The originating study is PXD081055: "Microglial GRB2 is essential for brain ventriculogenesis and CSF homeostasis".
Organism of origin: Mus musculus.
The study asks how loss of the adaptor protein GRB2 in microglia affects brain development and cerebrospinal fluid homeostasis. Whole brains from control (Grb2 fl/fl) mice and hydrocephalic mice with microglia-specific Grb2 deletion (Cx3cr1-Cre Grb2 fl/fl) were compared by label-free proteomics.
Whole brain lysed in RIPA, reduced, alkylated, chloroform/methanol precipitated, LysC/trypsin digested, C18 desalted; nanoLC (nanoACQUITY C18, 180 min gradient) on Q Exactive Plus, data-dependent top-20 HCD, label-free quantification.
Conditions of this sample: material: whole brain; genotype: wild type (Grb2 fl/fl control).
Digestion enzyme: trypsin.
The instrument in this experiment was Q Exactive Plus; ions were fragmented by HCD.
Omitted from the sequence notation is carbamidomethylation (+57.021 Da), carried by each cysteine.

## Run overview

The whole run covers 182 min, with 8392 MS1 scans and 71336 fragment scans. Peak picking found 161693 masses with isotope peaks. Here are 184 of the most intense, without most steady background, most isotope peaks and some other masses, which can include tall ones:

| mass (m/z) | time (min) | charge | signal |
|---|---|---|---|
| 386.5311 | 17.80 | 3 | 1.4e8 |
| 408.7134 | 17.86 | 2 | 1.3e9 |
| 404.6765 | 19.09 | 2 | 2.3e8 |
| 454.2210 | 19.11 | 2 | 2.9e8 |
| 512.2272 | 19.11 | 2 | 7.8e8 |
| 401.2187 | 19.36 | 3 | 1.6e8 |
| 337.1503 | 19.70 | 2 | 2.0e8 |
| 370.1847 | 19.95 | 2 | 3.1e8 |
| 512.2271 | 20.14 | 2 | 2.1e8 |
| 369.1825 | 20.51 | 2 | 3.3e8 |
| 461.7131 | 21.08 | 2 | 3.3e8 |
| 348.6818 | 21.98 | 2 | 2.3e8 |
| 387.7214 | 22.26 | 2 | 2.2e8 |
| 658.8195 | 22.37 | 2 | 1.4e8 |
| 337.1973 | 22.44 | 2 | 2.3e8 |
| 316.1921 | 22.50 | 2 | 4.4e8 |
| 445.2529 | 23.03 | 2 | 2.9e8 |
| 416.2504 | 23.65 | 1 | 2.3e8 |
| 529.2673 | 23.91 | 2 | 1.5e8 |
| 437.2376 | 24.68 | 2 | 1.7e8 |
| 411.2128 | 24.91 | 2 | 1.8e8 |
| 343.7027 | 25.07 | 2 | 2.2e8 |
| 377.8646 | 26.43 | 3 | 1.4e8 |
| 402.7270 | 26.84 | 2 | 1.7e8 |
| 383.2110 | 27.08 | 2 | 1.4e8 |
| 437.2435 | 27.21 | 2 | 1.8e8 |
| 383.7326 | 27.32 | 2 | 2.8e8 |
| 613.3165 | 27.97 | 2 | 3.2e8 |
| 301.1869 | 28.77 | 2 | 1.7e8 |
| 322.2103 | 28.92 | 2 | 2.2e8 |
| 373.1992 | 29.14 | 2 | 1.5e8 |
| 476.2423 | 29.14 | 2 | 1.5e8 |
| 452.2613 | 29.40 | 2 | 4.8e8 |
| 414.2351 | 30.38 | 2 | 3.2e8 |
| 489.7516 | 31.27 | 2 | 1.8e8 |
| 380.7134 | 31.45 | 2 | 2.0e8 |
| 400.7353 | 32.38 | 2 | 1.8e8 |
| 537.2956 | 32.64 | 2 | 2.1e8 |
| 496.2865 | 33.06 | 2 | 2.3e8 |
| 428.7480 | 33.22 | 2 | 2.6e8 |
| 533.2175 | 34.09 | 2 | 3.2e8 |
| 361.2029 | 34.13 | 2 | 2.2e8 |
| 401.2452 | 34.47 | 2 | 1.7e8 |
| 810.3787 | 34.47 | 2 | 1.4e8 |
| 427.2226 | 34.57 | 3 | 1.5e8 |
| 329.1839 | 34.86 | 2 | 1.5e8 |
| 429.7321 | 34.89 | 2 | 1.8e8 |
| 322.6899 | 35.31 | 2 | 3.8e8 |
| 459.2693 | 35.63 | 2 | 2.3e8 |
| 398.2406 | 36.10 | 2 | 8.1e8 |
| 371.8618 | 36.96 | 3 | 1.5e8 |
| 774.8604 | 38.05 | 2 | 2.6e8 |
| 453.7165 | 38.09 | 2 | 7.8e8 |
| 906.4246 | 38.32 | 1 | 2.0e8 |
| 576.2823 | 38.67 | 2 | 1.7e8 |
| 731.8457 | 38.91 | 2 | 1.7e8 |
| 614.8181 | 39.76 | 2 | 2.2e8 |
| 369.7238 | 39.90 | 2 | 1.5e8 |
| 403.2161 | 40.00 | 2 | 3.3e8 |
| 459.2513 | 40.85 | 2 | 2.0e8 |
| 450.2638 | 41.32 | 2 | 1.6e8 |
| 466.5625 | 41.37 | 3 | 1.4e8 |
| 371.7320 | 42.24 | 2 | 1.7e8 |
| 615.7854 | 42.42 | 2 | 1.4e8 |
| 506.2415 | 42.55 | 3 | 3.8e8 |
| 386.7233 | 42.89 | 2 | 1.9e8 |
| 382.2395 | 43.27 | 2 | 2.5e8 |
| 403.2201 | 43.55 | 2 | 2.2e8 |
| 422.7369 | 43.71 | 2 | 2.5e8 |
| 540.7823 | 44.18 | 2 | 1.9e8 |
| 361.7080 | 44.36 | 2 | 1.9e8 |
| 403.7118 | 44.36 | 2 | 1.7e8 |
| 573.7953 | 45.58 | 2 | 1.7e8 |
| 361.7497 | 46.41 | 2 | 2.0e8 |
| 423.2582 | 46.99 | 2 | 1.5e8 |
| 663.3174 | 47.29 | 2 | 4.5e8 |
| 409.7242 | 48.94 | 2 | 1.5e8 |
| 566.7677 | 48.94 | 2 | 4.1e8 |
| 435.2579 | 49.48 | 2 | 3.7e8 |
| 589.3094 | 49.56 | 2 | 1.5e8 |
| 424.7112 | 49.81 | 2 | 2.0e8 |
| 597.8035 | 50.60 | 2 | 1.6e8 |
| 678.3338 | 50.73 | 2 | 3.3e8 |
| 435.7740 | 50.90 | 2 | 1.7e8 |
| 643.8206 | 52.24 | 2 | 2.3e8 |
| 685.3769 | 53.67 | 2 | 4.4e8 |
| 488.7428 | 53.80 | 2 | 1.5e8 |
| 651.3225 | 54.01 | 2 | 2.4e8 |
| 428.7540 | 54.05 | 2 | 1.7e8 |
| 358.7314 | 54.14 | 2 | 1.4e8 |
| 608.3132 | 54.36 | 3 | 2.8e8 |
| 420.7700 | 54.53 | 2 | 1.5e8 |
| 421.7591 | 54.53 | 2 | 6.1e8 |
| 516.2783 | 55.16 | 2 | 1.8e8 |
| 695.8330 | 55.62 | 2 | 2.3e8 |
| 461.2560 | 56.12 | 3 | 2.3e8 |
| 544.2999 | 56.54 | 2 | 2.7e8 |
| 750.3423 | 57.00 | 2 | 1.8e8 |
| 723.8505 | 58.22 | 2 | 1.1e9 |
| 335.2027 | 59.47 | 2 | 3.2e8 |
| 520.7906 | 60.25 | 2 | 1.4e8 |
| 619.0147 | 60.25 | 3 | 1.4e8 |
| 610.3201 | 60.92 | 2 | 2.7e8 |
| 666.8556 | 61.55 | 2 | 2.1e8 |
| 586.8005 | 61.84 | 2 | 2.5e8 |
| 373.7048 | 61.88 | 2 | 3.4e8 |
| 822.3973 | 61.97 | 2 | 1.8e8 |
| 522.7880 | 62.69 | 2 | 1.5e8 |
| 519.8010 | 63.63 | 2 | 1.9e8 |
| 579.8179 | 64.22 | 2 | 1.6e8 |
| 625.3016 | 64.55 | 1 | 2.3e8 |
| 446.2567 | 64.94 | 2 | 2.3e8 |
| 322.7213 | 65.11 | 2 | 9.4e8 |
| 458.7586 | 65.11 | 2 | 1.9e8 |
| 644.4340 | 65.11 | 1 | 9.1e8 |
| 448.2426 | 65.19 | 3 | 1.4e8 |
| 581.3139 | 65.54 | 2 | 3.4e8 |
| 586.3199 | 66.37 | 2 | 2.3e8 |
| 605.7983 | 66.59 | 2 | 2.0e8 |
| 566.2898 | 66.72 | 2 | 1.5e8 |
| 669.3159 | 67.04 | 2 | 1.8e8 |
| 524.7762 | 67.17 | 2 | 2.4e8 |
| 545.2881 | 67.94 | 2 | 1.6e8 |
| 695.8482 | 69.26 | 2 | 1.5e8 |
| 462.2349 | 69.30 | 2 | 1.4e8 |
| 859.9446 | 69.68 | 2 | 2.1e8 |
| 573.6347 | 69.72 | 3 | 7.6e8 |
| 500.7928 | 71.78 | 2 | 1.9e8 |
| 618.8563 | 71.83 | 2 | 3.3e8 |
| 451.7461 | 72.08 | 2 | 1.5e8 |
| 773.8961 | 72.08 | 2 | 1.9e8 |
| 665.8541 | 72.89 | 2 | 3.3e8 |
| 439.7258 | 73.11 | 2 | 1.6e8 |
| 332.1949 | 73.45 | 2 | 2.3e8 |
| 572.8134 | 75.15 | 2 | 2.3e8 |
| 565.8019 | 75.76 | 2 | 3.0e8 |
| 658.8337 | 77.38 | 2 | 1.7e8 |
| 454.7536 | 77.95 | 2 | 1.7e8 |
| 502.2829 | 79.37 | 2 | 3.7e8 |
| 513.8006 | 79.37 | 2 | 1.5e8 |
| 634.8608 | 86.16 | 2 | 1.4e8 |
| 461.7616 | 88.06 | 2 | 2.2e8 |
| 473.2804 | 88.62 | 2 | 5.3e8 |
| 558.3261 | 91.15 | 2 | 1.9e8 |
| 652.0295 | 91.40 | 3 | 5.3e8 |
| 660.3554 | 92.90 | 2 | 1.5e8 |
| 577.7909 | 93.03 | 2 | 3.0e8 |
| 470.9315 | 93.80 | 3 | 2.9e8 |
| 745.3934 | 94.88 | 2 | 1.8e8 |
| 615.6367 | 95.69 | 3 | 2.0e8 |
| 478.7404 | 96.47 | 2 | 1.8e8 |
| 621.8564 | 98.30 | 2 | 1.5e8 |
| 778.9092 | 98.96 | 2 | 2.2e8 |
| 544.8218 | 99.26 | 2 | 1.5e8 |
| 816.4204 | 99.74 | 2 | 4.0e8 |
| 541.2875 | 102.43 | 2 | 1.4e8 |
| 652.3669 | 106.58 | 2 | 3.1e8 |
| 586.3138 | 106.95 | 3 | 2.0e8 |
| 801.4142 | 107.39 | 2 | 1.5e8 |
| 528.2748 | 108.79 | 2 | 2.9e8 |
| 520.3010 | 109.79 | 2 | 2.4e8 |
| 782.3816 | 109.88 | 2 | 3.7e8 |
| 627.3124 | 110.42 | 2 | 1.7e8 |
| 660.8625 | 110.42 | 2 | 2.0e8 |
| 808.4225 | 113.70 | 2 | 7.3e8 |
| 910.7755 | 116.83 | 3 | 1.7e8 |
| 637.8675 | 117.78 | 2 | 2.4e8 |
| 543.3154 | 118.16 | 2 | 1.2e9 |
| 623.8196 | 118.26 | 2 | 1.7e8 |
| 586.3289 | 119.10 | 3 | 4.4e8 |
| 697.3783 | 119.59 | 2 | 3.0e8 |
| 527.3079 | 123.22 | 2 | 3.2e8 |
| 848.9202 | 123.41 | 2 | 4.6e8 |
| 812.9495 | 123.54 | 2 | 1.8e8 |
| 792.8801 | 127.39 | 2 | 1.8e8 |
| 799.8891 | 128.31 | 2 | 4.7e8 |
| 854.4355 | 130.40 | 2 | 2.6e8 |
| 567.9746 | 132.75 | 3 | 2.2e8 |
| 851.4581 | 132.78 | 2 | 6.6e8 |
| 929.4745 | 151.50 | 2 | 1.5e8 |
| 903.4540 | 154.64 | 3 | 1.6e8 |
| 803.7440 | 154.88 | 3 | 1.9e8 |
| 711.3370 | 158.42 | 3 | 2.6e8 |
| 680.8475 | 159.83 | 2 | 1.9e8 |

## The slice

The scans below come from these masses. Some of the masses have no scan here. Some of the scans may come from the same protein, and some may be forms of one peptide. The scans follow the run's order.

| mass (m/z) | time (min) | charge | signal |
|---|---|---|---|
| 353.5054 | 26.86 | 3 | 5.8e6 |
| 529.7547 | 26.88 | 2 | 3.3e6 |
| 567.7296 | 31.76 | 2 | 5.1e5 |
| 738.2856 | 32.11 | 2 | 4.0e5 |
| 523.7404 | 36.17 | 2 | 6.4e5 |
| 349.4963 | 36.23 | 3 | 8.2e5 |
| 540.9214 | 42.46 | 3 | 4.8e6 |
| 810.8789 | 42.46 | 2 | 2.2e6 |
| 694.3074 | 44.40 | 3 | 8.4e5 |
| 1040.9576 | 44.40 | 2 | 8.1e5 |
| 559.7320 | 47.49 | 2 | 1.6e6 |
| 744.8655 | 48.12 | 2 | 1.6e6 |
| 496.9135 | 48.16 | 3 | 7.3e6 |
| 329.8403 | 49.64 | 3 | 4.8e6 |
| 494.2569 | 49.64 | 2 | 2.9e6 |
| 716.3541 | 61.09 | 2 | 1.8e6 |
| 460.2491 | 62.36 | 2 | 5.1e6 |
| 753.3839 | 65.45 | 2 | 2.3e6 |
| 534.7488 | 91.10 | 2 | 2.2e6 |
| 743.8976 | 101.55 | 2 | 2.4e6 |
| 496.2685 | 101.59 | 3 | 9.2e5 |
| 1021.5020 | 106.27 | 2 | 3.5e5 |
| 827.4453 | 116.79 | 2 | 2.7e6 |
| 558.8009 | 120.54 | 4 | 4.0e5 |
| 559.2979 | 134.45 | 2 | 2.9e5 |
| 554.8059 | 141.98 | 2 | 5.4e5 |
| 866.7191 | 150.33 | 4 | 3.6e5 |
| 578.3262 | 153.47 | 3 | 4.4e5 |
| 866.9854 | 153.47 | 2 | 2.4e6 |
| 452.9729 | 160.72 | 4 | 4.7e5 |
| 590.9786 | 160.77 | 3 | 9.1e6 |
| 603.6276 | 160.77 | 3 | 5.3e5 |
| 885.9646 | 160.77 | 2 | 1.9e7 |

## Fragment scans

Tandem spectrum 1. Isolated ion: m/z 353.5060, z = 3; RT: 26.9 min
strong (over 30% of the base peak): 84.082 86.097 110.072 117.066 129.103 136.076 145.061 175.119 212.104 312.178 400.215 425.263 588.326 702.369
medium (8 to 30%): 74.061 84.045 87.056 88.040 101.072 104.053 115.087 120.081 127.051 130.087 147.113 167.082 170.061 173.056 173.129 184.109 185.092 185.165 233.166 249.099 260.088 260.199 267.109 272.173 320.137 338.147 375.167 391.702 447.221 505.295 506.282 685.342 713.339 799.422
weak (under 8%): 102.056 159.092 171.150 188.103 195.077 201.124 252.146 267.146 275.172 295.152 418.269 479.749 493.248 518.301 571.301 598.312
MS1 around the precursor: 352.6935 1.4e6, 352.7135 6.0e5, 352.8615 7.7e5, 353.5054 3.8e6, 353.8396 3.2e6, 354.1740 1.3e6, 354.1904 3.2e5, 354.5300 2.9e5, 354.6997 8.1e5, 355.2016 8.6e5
Best candidate: SGDPNYLHR [very strong]
Peaks accounted for: immonium L/I (86.097) | immonium N (87.056) | immonium D (88.040) | immonium H (110.072) | a2 (117.066) | b2-H2O (127.051) | immonium Y (136.076) | b2 (145.061) | int GD (173.056) | y1 (175.119) | int PN-CO (184.109) | int PN (212.104) | b3 (260.088) | y6(3+) (267.146) | y2-NH3 (295.152) | y2 (312.178) | int PNY (375.167) | y6-NH3(2+) (391.702) | y6(2+) (400.215) | y3 (425.263) | y4-NH3 (571.301) | y4 (588.326) | y5-NH3 (685.342) | y5 (702.369) | y6 (799.422)

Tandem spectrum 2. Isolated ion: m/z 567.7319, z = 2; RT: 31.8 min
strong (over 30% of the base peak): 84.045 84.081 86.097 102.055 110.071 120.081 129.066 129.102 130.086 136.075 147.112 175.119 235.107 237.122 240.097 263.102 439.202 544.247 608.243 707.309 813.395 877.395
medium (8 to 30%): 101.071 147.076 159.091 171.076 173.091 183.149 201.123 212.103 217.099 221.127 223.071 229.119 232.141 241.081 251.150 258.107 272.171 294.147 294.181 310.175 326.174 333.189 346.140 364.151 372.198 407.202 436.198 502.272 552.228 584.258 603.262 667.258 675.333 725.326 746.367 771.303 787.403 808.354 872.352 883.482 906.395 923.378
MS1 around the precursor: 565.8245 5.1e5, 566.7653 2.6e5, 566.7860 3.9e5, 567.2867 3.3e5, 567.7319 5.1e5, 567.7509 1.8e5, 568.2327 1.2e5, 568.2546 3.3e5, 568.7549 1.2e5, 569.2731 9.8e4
Best candidate: FDTYGDGM(ox)GR [very strong]
Peaks accounted for: immonium F (120.081) | immonium Y (136.075) | y1 (175.119) | y2 (232.141) | a2 (235.107) | b2 (263.102) | b3-H2O (346.140) | b3 (364.151) | y4-CH4SO (372.198) | y4 (436.198) | y6-CH4SO (544.247) | y6 (608.243) | y7-CH4SO (707.309) | y7 (771.303) | y8-CH4SO (808.354) | y8 (872.352)

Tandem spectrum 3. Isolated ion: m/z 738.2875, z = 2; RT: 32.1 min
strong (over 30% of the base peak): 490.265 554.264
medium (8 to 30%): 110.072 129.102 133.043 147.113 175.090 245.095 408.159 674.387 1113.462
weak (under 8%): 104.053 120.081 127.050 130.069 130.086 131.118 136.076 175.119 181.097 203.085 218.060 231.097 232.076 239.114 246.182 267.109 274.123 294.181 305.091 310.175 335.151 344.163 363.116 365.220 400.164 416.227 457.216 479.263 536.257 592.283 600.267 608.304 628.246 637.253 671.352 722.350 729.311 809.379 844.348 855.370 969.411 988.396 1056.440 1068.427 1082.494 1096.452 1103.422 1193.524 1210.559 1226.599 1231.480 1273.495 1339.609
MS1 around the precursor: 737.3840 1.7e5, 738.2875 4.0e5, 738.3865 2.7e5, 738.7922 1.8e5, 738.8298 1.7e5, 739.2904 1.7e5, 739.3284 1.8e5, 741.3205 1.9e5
Best candidate: MACGSCSNENAFK [very strong]
Peaks accounted for: immonium M (104.053) | immonium F (120.081) | y1-H2O (129.102) | y1-NH3 (130.086) | immonium C(cam) (133.043) | y1 (147.113) | a2 (175.090) | b2 (203.085) | y2 (294.181) | int CGS (305.091) | b3 (363.116) | y3 (365.220) | y4 (479.263) | y5 (608.304) | y11-H2O(2+) (628.246) | y11(2+) (637.253) | y6 (722.350) | y7 (809.379) | y8 (969.411) | y9 (1056.440) | y10 (1113.462) | y11 (1273.495)

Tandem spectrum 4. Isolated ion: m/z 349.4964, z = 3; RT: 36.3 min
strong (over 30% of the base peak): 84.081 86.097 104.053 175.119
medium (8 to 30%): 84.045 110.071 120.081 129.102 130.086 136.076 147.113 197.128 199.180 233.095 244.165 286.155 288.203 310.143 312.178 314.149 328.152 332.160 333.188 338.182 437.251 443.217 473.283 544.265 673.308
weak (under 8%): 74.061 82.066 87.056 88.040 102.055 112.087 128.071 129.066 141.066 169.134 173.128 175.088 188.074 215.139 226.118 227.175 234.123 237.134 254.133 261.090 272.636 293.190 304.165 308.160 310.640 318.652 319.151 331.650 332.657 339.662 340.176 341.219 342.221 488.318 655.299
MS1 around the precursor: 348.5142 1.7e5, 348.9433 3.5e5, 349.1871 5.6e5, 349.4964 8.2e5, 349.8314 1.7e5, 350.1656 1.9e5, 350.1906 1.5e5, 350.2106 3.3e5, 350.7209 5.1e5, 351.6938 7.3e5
Best candidate: ELMETMHR [very strong]
Peaks accounted for: immonium T (74.061) | immonium E-H2O (84.045) | immonium L/I (86.097) | a1 (102.055) | immonium M (104.053) | immonium H (110.071) | immonium R-NH3 (112.087) | y1 (175.119) | a2 (215.139) | y4(2+) (272.636) | y2 (312.178) | y5-H2O(2+) (328.152) | y3 (443.217) | y4 (544.265) | y5-H2O (655.299) | y5 (673.308)

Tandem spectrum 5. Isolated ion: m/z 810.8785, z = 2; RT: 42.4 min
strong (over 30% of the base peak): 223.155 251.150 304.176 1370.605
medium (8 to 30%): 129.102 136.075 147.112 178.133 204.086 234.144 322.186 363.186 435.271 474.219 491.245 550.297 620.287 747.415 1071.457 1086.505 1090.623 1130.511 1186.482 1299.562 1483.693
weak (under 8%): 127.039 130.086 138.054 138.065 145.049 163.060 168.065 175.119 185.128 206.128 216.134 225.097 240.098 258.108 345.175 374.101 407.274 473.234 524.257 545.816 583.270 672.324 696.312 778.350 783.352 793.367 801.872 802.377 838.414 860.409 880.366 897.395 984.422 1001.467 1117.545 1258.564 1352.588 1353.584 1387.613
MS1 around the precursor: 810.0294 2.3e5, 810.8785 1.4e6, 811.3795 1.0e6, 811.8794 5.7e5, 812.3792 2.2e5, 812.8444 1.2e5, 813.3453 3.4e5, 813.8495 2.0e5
Best candidate: HLAIDSSNYEQESK [very strong]
Peaks accounted for: y1-H2O (129.102) | y1-NH3 (130.086) | immonium Y (136.075) | y1 (147.112) | int LA (185.128) | y2-H2O (216.134) | a2 (223.155) | y2 (234.144) | int EQ-H2O (240.098) | b2 (251.150) | int EQ (258.108) | b3-H2O (304.176) | b3 (322.186) | y3-H2O (345.175) | y3 (363.186) | a4 (407.274) | b4 (435.271) | y4-H2O (473.234) | y4-NH3 (474.219) | y4 (491.245) | b5 (550.297) | y5 (620.287) | y6 (783.352) | precursor-H2O(2+) (801.872) | precursor-H2O(2+)+i (802.377) | y7-NH3 (880.366) | y7 (897.395) | y8 (984.422) | b9 (1001.467) | y9 (1071.457) | b10 (1130.511) | y10 (1186.482) | b11 (1258.564) | y11 (1299.562) | y12-H2O (1352.588) | y12-NH3 (1353.584) | y12 (1370.605) | b12 (1387.613) | y13 (1483.693)

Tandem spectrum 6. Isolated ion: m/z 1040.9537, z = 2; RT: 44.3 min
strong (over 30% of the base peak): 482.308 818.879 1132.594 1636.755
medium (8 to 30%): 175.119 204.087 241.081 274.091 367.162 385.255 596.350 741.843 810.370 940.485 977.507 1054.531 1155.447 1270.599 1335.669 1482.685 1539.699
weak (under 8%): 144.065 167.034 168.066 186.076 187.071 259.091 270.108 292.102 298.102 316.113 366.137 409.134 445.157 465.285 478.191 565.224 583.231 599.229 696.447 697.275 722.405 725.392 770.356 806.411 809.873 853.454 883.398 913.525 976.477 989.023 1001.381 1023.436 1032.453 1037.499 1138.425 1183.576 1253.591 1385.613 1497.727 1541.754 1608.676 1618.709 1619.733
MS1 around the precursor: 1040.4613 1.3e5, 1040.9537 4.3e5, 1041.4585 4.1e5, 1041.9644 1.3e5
Best candidate: EGEEPGPDSENSQENPPLR [very strong]
Peaks accounted for: y1 (175.119) | b2 (187.071) | int EE-H2O (241.081) | int EE (259.091) | int GPD (270.108) | b3-H2O (298.102) | b3 (316.113) | int PGPD (367.162) | y3 (385.255) | b4 (445.157) | y4-NH3 (465.285) | y4 (482.308) | int PGPDSE (583.231) | y5 (596.350) | b6 (599.229) | y6 (725.392) | y13(2+) (741.843) | y14(2+) (770.356) | y15-H2O(2+) (809.873) | y15-NH3(2+) (810.370) | y15(2+) (818.879) | y7 (853.454) | y16(2+) (883.398) | y8 (940.485) | y9-NH3 (1037.499) | y9 (1054.531) | y10 (1183.576) | y11 (1270.599) | y13 (1482.685) | y14 (1539.699) | y15-NH3 (1619.733) | y15 (1636.755)

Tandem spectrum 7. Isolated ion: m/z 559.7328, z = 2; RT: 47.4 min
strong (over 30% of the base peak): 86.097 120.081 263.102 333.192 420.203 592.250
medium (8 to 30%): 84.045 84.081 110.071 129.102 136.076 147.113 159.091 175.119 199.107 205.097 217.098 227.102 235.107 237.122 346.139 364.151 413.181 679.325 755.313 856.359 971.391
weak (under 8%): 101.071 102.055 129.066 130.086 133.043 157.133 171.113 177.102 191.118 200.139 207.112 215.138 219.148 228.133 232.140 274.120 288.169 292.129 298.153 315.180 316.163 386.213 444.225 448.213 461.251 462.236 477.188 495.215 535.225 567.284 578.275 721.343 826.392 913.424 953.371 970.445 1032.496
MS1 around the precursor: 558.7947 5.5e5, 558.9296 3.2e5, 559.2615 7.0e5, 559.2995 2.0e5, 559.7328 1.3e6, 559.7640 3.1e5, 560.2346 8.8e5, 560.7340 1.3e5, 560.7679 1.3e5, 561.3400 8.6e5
Compared with scan 2, this peptide measures about 16.00 Da lighter. Shared peaks include scan 2's b2, b3, y1 and y2. Shifted by that mass: scan 2's y4 to 420.203, y6 to 592.250, y7 to 755.313, y8 to 856.359.
Best candidate: FDTYGDGMGR [very strong]
Peaks accounted for: immonium F (120.081) | immonium Y (136.076) | y1 (175.119) | y2 (232.140) | a2 (235.107) | b2 (263.102) | b3-H2O (346.139) | b3 (364.151) | y4 (420.203) | y9-H2O(2+) (477.188) | y5 (535.225) | y6 (592.250) | y7 (755.313) | y8 (856.359) | y9-H2O (953.371) | y9 (971.391)

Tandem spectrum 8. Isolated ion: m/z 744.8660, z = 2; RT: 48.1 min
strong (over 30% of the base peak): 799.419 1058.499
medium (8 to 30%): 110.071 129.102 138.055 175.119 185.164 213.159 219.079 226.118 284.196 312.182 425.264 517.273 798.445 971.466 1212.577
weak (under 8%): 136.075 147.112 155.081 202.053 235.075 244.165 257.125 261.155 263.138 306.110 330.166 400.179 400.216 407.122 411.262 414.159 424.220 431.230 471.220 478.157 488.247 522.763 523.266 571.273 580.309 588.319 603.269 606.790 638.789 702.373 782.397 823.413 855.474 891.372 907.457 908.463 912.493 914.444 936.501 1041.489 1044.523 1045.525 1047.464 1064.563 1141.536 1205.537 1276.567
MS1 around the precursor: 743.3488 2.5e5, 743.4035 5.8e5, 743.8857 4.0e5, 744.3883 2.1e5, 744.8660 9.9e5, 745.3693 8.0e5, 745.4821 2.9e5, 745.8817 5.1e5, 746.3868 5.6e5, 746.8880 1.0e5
Compared with scan 1, the neutral mass is about 430.22 Da heavier. Shared peaks include scan 1's y1, y2, y3, y4, y5, y6 and y6(2+).
Best candidate: VLAM(ox)SGDPNYLHR [very strong]
Peaks accounted for: immonium H (110.071) | immonium Y (136.075) | y1 (175.119) | a2 (185.164) | b2 (213.159) | int AM(ox) (219.079) | int M(ox)S (235.075) | b3 (284.196) | int AM(ox)S (306.110) | y2 (312.182) | y6(2+) (400.216) | int M(ox)SGD (407.122) | y3 (425.264) | b4 (431.230) | int PNYL (488.247) | y10-CH4SO(2+) (571.273) | y4 (588.319) | y10(2+) (603.269) | y11-CH4SO(2+) (606.790) | y11(2+) (638.789) | y5 (702.373) | y6-NH3 (782.397) | y6 (799.419) | y7 (914.444) | y8 (971.466) | y9 (1058.499) | y10-CH4SO (1141.536) | y10 (1205.537) | y11-CH4SO (1212.577) | y11 (1276.567)
Probable second peptide in the scan: LTDIHGNALQYNK (2+, m/z 743.89): y1 (147.112) | y2 (261.155) | b3 (330.166) | y3 (424.220) | b5 (580.309) | y8 (907.457) | y9 (1044.523)

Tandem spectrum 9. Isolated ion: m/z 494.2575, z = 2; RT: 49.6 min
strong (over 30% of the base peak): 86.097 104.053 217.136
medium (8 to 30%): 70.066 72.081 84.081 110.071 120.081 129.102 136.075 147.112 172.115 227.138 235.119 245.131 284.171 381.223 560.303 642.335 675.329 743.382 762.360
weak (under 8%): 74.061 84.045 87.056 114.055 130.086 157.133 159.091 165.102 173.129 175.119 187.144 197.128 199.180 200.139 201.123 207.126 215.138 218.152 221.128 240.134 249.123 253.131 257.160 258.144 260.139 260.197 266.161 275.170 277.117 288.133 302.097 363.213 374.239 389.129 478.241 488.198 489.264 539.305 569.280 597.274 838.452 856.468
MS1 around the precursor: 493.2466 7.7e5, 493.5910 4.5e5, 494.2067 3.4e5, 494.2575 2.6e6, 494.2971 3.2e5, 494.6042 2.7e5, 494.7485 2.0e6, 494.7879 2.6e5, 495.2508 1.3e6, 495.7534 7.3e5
Best candidate: MLTFNPHK [very strong]
Peaks accounted for: immonium P (70.066) | immonium T (74.061) | immonium K-NH3 (84.081) | immonium L/I (86.097) | immonium N (87.056) | immonium M (104.053) | immonium H (110.071) | immonium F (120.081) | y1-H2O (129.102) | y1-NH3 (130.086) | y1 (147.112) | int LT-CO (187.144) | int LT-H2O (197.128) | int PH-CO (207.126) | int LT (215.138) | a2 (217.136) | int TF-CO (221.128) | int PH (235.119) | b2 (245.131) | int TF (249.123) | y2-H2O (266.161) | y2 (284.171) | y3-H2O (363.213) | y3 (381.223) | y4-NH3 (478.241) | y5 (642.335) | y6 (743.382) | y7-H2O (838.452) | y7 (856.468)

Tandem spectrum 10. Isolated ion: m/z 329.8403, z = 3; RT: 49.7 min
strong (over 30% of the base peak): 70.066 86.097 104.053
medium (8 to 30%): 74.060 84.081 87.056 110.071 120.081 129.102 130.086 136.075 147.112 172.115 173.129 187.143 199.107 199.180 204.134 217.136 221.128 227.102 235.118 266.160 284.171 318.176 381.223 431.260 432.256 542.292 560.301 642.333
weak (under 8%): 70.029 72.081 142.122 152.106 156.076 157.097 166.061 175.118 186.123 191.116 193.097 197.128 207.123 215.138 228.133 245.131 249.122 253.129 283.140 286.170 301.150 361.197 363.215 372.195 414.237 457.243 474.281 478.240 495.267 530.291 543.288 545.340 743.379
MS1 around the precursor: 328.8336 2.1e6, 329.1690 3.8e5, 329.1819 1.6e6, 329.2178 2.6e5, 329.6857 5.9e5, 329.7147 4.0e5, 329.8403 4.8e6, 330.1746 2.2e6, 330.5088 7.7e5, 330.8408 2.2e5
Same neutral mass as scan 9, at another charge and at about the same time. The peaks in common include scan 9's b2, y1, y2, y3, y5 and y6.
Best candidate: MLTFNPHK [very strong]
Peaks accounted for: immonium P (70.066) | y1(2+) (74.060) | immonium K-NH3 (84.081) | immonium L/I (86.097) | immonium N (87.056) | immonium M (104.053) | immonium H (110.071) | immonium F (120.081) | y1-H2O (129.102) | y1-NH3 (130.086) | y1 (147.112) | int LT-CO (187.143) | y3(2+) (191.116) | int LT-H2O (197.128) | int PH-CO (207.123) | int LT (215.138) | a2 (217.136) | int TF-CO (221.128) | int PH (235.118) | b2 (245.131) | int TF (249.122) | y2-H2O (266.160) | y2 (284.171) | y3-H2O (363.215) | y6(2+) (372.195) | y3 (381.223) | y4-NH3 (478.240) | y4 (495.267) | y5 (642.333) | y6 (743.379)

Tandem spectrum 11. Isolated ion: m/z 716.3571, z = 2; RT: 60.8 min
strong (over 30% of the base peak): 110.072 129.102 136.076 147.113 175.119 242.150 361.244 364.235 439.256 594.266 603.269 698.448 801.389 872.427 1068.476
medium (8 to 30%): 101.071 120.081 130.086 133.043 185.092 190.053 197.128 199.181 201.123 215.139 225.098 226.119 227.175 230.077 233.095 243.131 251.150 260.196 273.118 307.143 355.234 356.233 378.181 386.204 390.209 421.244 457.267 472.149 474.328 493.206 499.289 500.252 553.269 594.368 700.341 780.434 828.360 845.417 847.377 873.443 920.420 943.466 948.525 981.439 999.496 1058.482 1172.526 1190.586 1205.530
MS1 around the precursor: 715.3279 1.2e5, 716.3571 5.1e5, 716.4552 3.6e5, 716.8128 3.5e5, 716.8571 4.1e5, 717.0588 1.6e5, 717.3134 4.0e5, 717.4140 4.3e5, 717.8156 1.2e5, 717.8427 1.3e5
Best candidate: IIHSGGFNLDACK [very strong]
Peaks accounted for: immonium H (110.072) | immonium F (120.081) | y1-H2O (129.102) | y1-NH3 (130.086) | immonium C(cam) (133.043) | y1 (147.113) | a2 (199.181) | b2 (227.175) | y2 (307.143) | b3 (364.235) | y3 (378.181) | y4 (493.206) | y11-H2O(2+) (594.266) | y11(2+) (603.269) | y9 (981.439) | y10 (1068.476) | y11 (1205.530)
Probable second peptide in the scan: EMNDAATFYTNR (2+, m/z 716.81): y1 (175.119) | y3 (390.209) | y4 (553.269) | y5 (700.341) | y6 (801.389) | y7 (872.427) | y8 (943.466) | y9 (1058.482) | y10 (1172.526)

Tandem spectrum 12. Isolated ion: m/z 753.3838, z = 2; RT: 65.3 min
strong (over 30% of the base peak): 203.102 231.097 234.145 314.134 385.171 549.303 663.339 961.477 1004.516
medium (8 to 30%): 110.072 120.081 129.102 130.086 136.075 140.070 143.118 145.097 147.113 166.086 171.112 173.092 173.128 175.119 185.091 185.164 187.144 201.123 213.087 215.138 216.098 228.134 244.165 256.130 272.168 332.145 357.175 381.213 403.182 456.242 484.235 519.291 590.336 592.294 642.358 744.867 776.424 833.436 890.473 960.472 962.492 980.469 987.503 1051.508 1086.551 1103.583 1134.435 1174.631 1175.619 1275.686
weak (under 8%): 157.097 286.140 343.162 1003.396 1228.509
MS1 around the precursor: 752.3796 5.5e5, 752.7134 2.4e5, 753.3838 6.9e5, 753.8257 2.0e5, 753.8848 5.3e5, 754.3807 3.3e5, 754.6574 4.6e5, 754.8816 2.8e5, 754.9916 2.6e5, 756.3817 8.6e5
Best candidate: TETAVNNLNPAFSK [very strong]
Peaks accounted for: immonium F (120.081) | y1-H2O (129.102) | y1-NH3 (130.086) | int AV-CO (143.118) | int TA-CO (145.097) | y1 (147.113) | int AV (171.112) | int TA (173.092) | a2 (203.102) | b2-H2O (213.087) | int NL (228.134) | b2 (231.097) | y2 (234.145) | b3-H2O (314.134) | b3 (332.145) | y3 (381.213) | b4-H2O (385.171) | b4 (403.182) | b5-H2O (484.235) | y5 (549.303) | y6 (663.339) | precursor-NH3(2+) (744.867) | y7 (776.424) | y8 (890.473) | y9 (1004.516) | y10-NH3 (1086.551) | y10 (1103.583) | y11 (1174.631)

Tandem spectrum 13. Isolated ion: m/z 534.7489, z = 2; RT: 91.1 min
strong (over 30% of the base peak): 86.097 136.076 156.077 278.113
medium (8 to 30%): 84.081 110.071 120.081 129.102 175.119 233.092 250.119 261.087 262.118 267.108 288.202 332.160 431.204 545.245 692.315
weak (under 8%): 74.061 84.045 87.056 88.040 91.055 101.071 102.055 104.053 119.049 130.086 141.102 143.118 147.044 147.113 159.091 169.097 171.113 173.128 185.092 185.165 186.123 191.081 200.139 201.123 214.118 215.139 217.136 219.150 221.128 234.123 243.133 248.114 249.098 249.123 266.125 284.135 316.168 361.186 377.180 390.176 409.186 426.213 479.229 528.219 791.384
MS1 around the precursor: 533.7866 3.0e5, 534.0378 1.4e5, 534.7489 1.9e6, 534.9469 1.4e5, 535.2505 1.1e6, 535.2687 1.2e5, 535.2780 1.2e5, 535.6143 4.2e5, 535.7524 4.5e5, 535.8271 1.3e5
Best candidate: YNVFNFQH [very strong]
Peaks accounted for: immonium Q-NH3 (84.045) | immonium N (87.056) | immonium Q (101.071) | immonium H (110.071) | immonium F (120.081) | immonium Y (136.076) | y1 (156.077) | int NV-CO (186.123) | int NV (214.118) | int FN-CO (234.123) | a2 (250.119) | b2-NH3 (261.087) | int FN (262.118) | y2-H2O (266.125) | y2-NH3 (267.108) | b2 (278.113) | y2 (284.135) | int NVF (361.186) | b3 (377.180) | int NFQ (390.176) | int FNF (409.186) | y3 (431.204) | y4-NH3 (528.219) | y4 (545.245) | y5 (692.315) | y6 (791.384)

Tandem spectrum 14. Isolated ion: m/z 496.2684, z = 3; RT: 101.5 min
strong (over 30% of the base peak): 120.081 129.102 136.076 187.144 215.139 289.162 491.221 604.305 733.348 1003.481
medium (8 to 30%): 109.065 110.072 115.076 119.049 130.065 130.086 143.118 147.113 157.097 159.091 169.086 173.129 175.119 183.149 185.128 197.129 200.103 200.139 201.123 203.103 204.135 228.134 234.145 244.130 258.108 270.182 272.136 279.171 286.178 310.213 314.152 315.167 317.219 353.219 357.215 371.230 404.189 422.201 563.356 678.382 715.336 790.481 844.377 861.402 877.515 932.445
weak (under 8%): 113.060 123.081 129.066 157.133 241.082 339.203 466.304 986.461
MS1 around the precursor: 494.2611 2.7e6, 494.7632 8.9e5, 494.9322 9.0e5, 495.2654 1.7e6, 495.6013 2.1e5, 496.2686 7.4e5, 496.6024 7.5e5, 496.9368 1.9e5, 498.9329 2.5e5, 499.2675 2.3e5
Best candidate: GVITIAAQELSDNR [very strong]
Peaks accounted for: a2 (129.102) | b2 (157.097) | int IA-CO (157.133) | y1 (175.119) | int IA (185.128) | int IT-CO (187.144) | int IT-H2O (197.129) | int AQ (200.103) | int IT (215.139) | int QE (258.108) | b3 (270.182) | y2-NH3 (272.136) | int TIA (286.178) | y2 (289.162) | b4-H2O (353.219) | int TIAA (357.215) | b4 (371.230) | y3 (404.189) | y7-H2O(2+) (422.201) | b5-H2O (466.304) | y4 (491.221) | y5 (604.305) | y6-H2O (715.336) | y6 (733.348) | y7-NH3 (844.377) | y7 (861.402) | y8 (932.445) | y9-NH3 (986.461) | y9 (1003.481)
Probable second peptide in the scan: LSNIFVIGK (2+, m/z 495.80): y1 (147.113) | b2 (201.123) | y2 (204.135) | b3 (315.167) | y3 (317.219) | y5 (563.356) | y7 (790.481) | y8 (877.515)

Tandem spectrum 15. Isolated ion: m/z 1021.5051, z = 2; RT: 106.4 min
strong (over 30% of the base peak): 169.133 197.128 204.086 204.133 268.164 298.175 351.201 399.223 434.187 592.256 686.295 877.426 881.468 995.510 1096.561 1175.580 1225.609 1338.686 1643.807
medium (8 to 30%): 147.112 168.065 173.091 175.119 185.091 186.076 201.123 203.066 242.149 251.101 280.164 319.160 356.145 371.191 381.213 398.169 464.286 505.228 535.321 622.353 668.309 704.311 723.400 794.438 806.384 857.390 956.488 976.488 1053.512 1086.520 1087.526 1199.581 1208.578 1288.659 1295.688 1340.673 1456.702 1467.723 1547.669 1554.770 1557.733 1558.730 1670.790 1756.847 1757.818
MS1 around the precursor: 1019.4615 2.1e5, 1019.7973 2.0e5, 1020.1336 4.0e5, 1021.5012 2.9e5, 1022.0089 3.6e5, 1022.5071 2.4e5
Best candidate: ATLSDSEIETNSATSAIFGK [very strong]
Peaks accounted for: y1 (147.112) | b2 (173.091) | int LS (201.123) | int SD (203.066) | y2 (204.133) | b3-H2O (268.164) | y3 (351.201) | y4 (464.286) | y5 (535.321) | y6 (622.353) | b7-H2O (686.295) | b7 (704.311) | y7 (723.400) | y8 (794.438) | y9 (881.468) | y10 (995.510) | y11 (1096.561) | y12-NH3 (1208.578) | y12 (1225.609) | y13 (1338.686) | y14 (1467.723) | y15 (1554.770)

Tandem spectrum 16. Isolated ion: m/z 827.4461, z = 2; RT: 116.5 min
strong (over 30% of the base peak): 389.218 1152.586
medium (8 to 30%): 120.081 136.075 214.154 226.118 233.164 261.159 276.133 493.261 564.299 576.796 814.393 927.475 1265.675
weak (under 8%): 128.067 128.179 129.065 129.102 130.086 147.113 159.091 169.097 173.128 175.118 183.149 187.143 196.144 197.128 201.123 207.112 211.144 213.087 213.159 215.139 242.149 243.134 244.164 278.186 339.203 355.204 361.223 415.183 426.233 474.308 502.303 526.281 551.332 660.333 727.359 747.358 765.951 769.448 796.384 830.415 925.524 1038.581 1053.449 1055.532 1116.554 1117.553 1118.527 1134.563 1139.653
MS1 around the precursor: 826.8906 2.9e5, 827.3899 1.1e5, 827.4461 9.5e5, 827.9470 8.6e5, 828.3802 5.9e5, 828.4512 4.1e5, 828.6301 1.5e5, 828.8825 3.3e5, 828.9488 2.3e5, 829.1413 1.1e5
Best candidate: LFQIPQISYASTSAK [very strong]
Peaks accounted for: immonium F (120.081) | y1-H2O (129.102) | y1-NH3 (130.086) | immonium Y (136.075) | y1 (147.113) | int IP-CO (183.149) | y2-NH3 (201.123) | int IP (211.144) | int QI-CO (214.154) | int PQ (226.118) | a2 (233.164) | int QI (242.149) | b2 (261.159) | int FQ (276.133) | int QIP (339.203) | a3 (361.223) | b3 (389.218) | int PQIS (426.233) | a4 (474.308) | y5 (493.261) | b4 (502.303) | y6 (564.299) | y11(2+) (576.796) | int PQISYA (660.333) | y7 (727.359) | y8-H2O (796.384) | y8 (814.393) | y9 (927.475) | y10 (1055.532) | y11-H2O (1134.563) | y11 (1152.586) | y12 (1265.675)

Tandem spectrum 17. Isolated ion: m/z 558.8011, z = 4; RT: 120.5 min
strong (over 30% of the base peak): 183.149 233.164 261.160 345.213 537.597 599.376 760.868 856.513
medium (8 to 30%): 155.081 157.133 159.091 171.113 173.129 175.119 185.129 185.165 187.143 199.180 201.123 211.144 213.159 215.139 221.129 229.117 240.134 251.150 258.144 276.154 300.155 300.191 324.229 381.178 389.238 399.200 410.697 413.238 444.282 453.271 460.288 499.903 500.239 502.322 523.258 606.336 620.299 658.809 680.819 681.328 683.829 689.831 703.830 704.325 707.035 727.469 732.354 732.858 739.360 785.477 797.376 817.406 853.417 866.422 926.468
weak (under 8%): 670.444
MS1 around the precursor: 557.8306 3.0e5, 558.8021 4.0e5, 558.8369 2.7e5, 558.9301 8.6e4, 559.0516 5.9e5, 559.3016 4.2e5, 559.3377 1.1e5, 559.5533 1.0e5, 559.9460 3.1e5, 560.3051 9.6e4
Best candidate: IGPILDNSTLQSEVKPILEK and a calcium ion in place of two protons (+37.947 Da), position not fixed by the fragments [weak]
Peaks accounted for: b2 (171.113) | y2-H2O (258.144) | y2 (276.154) | y5(2+) (300.191) | y3 (389.238) | y4 (502.322) | y5 (599.376) | y19(3+) (707.035) | y6 (727.469) | b15(2+) (817.406) | y16(2+) (926.468)

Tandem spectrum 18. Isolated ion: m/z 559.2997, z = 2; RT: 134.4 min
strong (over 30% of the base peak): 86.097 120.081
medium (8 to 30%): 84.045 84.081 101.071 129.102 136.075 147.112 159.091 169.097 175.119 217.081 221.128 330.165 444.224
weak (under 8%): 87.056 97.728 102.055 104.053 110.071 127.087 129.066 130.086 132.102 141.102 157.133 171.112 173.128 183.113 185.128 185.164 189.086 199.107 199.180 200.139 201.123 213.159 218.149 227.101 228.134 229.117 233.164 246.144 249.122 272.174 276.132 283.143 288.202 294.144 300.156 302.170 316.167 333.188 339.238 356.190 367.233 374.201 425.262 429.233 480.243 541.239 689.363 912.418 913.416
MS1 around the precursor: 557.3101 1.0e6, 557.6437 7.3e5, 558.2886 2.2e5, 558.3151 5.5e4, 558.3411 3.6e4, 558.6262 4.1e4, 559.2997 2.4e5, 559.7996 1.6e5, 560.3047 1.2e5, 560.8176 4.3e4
Best candidate: TDLVPAFQNL [very strong]
Peaks accounted for: immonium Q-NH3 (84.045) | immonium L/I (86.097) | immonium N (87.056) | immonium Q (101.071) | immonium F (120.081) | y1 (132.102) | int PA-CO (141.102) | int PA (169.097) | int LV-CO (185.164) | a2 (189.086) | int LV (213.159) | b2 (217.081) | y2-H2O (228.134) | y2-NH3 (229.117) | y2 (246.144) | int FQ (276.132) | a3 (302.170) | int PAF (316.167) | b3 (330.165) | y3-H2O (356.190) | y3 (374.201) | b4 (429.233) | int PAFQ (444.224) | y6 (689.363)

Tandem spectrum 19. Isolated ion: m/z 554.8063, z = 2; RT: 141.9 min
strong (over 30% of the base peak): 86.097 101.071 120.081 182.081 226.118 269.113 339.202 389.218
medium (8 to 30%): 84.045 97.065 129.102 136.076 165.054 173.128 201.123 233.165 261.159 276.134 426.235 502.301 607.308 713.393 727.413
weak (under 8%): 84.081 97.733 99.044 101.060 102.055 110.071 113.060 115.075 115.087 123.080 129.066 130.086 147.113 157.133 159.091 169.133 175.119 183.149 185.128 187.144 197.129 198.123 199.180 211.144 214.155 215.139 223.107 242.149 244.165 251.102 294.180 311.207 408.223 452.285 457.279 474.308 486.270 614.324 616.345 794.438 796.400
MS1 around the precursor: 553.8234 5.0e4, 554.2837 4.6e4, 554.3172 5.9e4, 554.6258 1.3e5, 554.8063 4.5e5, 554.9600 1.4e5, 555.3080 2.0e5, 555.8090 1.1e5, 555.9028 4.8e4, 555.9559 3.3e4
Against scan 16, the neutral mass is about 545.28 Da lighter. Shared peaks include that scan's b2, b3 and b4. Shifted by that mass: that scan's y7 to 182.081 (y1 here), y8 to 269.113 (y2 here), y11 to 607.308 (y5 here).
Best candidate: LFQIPQISY [very strong]
Peaks accounted for: immonium Q-NH3 (84.045) | immonium L/I (86.097) | immonium Q (101.071) | immonium F (120.081) | immonium Y (136.076) | int IS-CO (173.128) | y1 (182.081) | int IP-CO (183.149) | int PQ-CO (198.123) | int IS (201.123) | int IP (211.144) | int QI-CO (214.155) | int PQ (226.118) | a2 (233.165) | int QI (242.149) | y2-H2O (251.102) | b2 (261.159) | y2 (269.113) | int FQ (276.134) | int QIP (339.202) | b3 (389.218) | int PQIS (426.235) | int IPQI (452.285) | a4 (474.308) | int FQIP (486.270) | b4 (502.301) | y5 (607.308) | b6 (727.413)

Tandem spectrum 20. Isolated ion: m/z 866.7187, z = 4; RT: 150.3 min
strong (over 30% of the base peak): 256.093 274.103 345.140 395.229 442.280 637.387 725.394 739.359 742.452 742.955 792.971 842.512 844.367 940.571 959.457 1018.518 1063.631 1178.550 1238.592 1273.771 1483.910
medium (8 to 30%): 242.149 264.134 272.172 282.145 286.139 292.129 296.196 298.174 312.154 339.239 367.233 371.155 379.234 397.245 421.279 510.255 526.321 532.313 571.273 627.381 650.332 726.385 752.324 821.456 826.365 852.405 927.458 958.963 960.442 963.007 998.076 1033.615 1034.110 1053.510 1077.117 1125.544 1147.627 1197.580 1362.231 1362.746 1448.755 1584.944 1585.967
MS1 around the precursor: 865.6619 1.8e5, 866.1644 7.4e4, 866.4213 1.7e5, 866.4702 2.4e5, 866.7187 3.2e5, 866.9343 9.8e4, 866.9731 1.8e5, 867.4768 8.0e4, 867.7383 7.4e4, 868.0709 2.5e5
Best candidate: DSAAPSPIPASDSLSADPVVTPLPLPLKPGEPGLR via the M+2 peak [strong]
Peaks accounted for: b3-H2O (256.093) | int PSP-H2O (264.134) | b3 (274.103) | int PSP (282.145) | int PVV (296.196) | int SPI (298.174) | int DPV (312.154) | int PLK (339.239) | b4 (345.140) | int PASD (371.155) | int PIPA (379.234) | int PSPI (395.229) | int PVVT (397.245) | int PLPL (421.279) | y4 (442.280) | y10(2+) (532.313) | int PASDSL (571.273) | y18(3+) (627.381) | y12(2+) (637.387) | y7 (725.394) | b8 (739.359) | y14(2+) (742.452) | y14(2+)+i (742.955) | y15(2+) (792.971) | y16(2+) (842.512) | y18(2+) (940.571) | y19(2+) (998.076) | y20(2+) (1033.615) | y20(2+)+i (1034.110) | y10 (1063.631) | y21(2+) (1077.117) | b13-H2O (1178.550) | y12 (1273.771) | y27(2+) (1362.231) | y14 (1483.910) | y15 (1584.944)

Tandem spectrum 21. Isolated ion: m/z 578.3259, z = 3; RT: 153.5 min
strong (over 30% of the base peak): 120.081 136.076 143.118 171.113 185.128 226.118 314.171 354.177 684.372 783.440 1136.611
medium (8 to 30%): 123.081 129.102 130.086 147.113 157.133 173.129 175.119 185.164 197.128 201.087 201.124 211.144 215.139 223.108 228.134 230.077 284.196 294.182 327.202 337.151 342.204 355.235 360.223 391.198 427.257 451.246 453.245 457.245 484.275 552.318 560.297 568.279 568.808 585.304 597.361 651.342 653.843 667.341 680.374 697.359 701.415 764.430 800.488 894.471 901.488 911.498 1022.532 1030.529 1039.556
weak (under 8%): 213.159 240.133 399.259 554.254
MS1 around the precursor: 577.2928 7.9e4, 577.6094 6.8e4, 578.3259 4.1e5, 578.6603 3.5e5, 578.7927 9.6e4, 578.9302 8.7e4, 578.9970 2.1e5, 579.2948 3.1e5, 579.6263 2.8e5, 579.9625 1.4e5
Best candidate: AVLAELPQQVVQYFK [very strong]
Peaks accounted for: immonium F (120.081) | y1-H2O (129.102) | y1-NH3 (130.086) | immonium Y (136.076) | a2 (143.118) | y1 (147.113) | int LA-CO (157.133) | b2 (171.113) | int LA (185.128) | int VL-CO (185.164) | int AE (201.087) | int LP (211.144) | int VL (213.159) | int PQ (226.118) | int QV (228.134) | b3 (284.196) | y2 (294.182) | int LAE (314.171) | int QVV (327.202) | int PQQ (354.177) | b4 (355.235) | int VQY (391.198) | int LAEL (427.257) | int PQQV (453.245) | y3 (457.245) | b5 (484.275) | int PQQVV (552.318) | y9-NH3(2+) (560.297) | y4-NH3 (568.279) | y9(2+) (568.808) | y4 (585.304) | b6 (597.361) | y5-NH3 (667.341) | int PQQVVQ (680.374) | y5 (684.372) | y6 (783.440) | y7-NH3 (894.471) | y7 (911.498) | y8-NH3 (1022.532) | y8 (1039.556) | y9 (1136.611)
Probable second peptide in the scan: DNLSYIEHIFEISR (3+, m/z 579.29): y1 (175.119) | b2 (230.077) | y5 (651.342) | y6 (764.430) | y7 (901.488) | y8 (1030.529)

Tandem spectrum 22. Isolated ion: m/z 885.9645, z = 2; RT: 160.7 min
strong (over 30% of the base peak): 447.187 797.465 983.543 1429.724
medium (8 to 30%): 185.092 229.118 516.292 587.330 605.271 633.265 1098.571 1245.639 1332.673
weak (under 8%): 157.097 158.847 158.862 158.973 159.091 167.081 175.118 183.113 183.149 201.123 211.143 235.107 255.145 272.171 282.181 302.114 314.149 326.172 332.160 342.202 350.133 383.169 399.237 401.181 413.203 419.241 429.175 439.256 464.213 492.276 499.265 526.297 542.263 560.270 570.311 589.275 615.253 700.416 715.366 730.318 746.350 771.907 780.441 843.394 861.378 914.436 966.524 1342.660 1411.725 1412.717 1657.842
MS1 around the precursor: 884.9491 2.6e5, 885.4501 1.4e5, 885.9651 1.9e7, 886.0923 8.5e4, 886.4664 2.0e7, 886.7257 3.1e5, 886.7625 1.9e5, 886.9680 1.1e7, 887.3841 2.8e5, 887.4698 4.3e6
Best candidate: IDIPSFDWPIAPFPR [very strong]
Peaks accounted for: int PS-CO (157.097) | immonium W (159.091) | int PS-H2O (167.081) | y1 (175.118) | int IP-CO (183.149) | int PS (185.092) | a2 (201.123) | int IP (211.143) | b2 (229.118) | int SF (235.107) | y2-NH3 (255.145) | y2 (272.171) | int PIA (282.181) | int DW (302.114) | int PSF-H2O (314.149) | int DIP (326.172) | int PSF (332.160) | b3 (342.202) | int SFD (350.133) | y7(2+) (399.237) | int DIPS (413.203) | y3 (419.241) | b4 (439.256) | int PSFD (447.187) | y8(2+) (492.276) | y4-NH3 (499.265) | y4 (516.292) | y5 (587.330) | int PSFDW (633.265) | y6 (700.416) | y12(2+) (715.366) | int PSFDWP (730.318) | y13(2+) (771.907) | y7-NH3 (780.441) | y7 (797.465) | y8-NH3 (966.524) | y8 (983.543) | y9 (1098.571) | y10 (1245.639) | y11 (1332.673) | y12-H2O (1411.725) | y12-H2O+i (1412.717) | y12 (1429.724) | y14 (1657.842)

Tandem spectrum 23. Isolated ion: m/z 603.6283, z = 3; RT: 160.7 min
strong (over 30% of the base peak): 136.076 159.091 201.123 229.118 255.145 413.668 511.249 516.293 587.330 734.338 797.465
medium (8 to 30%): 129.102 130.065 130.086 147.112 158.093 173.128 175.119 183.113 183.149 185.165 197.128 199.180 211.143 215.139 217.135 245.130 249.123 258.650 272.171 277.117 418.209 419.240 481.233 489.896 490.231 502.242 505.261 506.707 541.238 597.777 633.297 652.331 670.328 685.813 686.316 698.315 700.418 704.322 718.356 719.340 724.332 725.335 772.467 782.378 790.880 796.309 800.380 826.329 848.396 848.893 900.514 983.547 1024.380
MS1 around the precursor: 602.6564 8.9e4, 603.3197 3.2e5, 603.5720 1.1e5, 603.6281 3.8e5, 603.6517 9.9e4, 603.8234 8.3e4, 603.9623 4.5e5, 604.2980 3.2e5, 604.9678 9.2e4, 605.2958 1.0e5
Relative to scan 22, the neutral mass is about 37.95 Da heavier. The peaks in common include scan 22's y1, y2, y3, y4, y5, y6, y7 and y8. Moved by the same mass, divided by the ion's charge: that scan's y12(2+) to 734.338, y13(2+) to 790.880.
Best candidate: IDIPSFDWPIAPFPR and a calcium ion in place of two protons (+37.947 Da), position not fixed by the fragments [strong]
Peaks accounted for: y1-NH3 (158.093) | immonium W (159.091) | y1 (175.119) | int IP-CO (183.149) | a2 (201.123) | int IP (211.143) | int PF-CO (217.135) | b2 (229.118) | int PF (245.130) | y2-NH3 (255.145) | y4(2+) (258.650) | y2 (272.171) | y3 (419.240) | y12(3+) (489.896) | y12(3+)+i (490.231) | y4 (516.293) | y5 (587.330) | y10-H2O(2+) (633.297) | y11(2+) (685.813) | y11(2+)+i (686.316) | y6 (700.418) | y12-H2O(2+) (725.335) | y12(2+) (734.338) | y13(2+) (790.880) | y7 (797.465) | b7 (826.329) | y14(2+) (848.396) | y14(2+)+i (848.893) | y8 (983.547)

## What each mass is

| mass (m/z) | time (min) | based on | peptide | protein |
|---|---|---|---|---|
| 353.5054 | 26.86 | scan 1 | SGDPNYLHR | Ppp2r1a |
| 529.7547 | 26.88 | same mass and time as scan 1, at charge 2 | SGDPNYLHR | Ppp2r1a |
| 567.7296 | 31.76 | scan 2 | FDTYGDGM(ox)GR | Grm3 |
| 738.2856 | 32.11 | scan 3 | MACGSCSNENAFK | Abat |
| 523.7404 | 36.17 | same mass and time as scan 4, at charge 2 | ELMETMHR | Vps28 |
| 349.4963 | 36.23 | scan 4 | ELMETMHR | Vps28 |
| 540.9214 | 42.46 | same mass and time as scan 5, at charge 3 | HLAIDSSNYEQESK | Grm3 |
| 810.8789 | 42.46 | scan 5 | HLAIDSSNYEQESK | Grm3 |
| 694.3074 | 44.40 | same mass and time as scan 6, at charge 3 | EGEEPGPDSENSQENPPLR | Madd |
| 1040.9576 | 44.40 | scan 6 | EGEEPGPDSENSQENPPLR | Madd |
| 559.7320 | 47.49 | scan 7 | FDTYGDGMGR | Grm3 |
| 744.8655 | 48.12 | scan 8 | VLAM(ox)SGDPNYLHR | Ppp2r1a |
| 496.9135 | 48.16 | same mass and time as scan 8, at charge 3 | VLAM(ox)SGDPNYLHR | Ppp2r1a |
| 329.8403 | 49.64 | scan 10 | MLTFNPHK | Mapk1 (or a close relative) |
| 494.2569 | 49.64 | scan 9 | MLTFNPHK | Mapk1 (or a close relative) |
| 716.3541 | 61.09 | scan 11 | IIHSGGFNLDACK | Gnaz |
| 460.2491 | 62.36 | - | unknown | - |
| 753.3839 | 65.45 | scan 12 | TETAVNNLNPAFSK | Cpne2 |
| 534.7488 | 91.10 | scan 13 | YNVFNFQH | Grm3 |
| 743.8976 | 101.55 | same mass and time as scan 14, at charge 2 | GVITIAAQELSDNR | Cpne2 |
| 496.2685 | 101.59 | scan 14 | GVITIAAQELSDNR | Cpne2 |
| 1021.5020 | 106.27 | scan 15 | ATLSDSEIETNSATSAIFGK | Madd |
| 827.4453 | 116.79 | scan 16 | LFQIPQISYASTSAK | Grm3 (or a close relative) |
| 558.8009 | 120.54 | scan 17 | IGPILDNSTLQSEVKPILEK + a calcium ion in place of two protons (+37.947 Da) (site open) (only a guess) | Ppp2r1a, if the peptide is right |
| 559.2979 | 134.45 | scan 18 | TDLVPAFQNL | Ppp2r1a |
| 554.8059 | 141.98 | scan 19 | LFQIPQISY | Grm3 (or a close relative) |
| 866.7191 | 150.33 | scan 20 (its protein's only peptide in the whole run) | DSAAPSPIPASDSLSADPVVTPLPLPLKPGEPGLR via the M+2 peak | Fkbp15 (rests on one peptide) |
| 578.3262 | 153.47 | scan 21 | AVLAELPQQVVQYFK | Cpne2 |
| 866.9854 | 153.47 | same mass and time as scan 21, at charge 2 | AVLAELPQQVVQYFK | Cpne2 |
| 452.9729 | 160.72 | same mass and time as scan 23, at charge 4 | IDIPSFDWPIAPFPR + a calcium ion in place of two protons (+37.947 Da) (site open) | Abat |
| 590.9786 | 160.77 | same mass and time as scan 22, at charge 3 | IDIPSFDWPIAPFPR | Abat |
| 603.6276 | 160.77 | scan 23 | IDIPSFDWPIAPFPR and a calcium ion in place of two protons (+37.947 Da), position not fixed by the fragments | Abat |
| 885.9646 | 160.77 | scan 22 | IDIPSFDWPIAPFPR | Abat |

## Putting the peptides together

- Scans 1, 8 and 18: 3 peptides of Serine/threonine-protein phosphatase 2A 65 kDa regulatory subunit A alpha isoform (Ppp2r1a, Q76MZ3). These scans cover residues 281-290 and 486-498 of its 589 residues. Scan 17 may belong here too.
- Scans 2, 5, 7, 13, 16 and 19: 5 peptides of Metabotropic glutamate receptor 3 (Grm3, Q9QYS2). These scans cover residues 163-177, 376-389 and 456-473 of its 879 residues. 2 of the peptides could also come from a close relative.
- Scans 3, 22 and 23: 2 peptides of 4-aminobutyrate aminotransferase, mitochondrial (Abat, P61922). These scans cover residues 161-173 and 236-250 of its 500 residues.
- Scans 6 and 15: 2 peptides of MAP kinase-activating death domain protein (Madd, Q80U28). These scans cover residues 680-698 and 1234-1253 of its 1577 residues.
- Scans 12, 14 and 21: 3 peptides of Copine-2 (Cpne2, P59108). These scans cover residues 64-77, 142-155 and 522-536 of its 548 residues.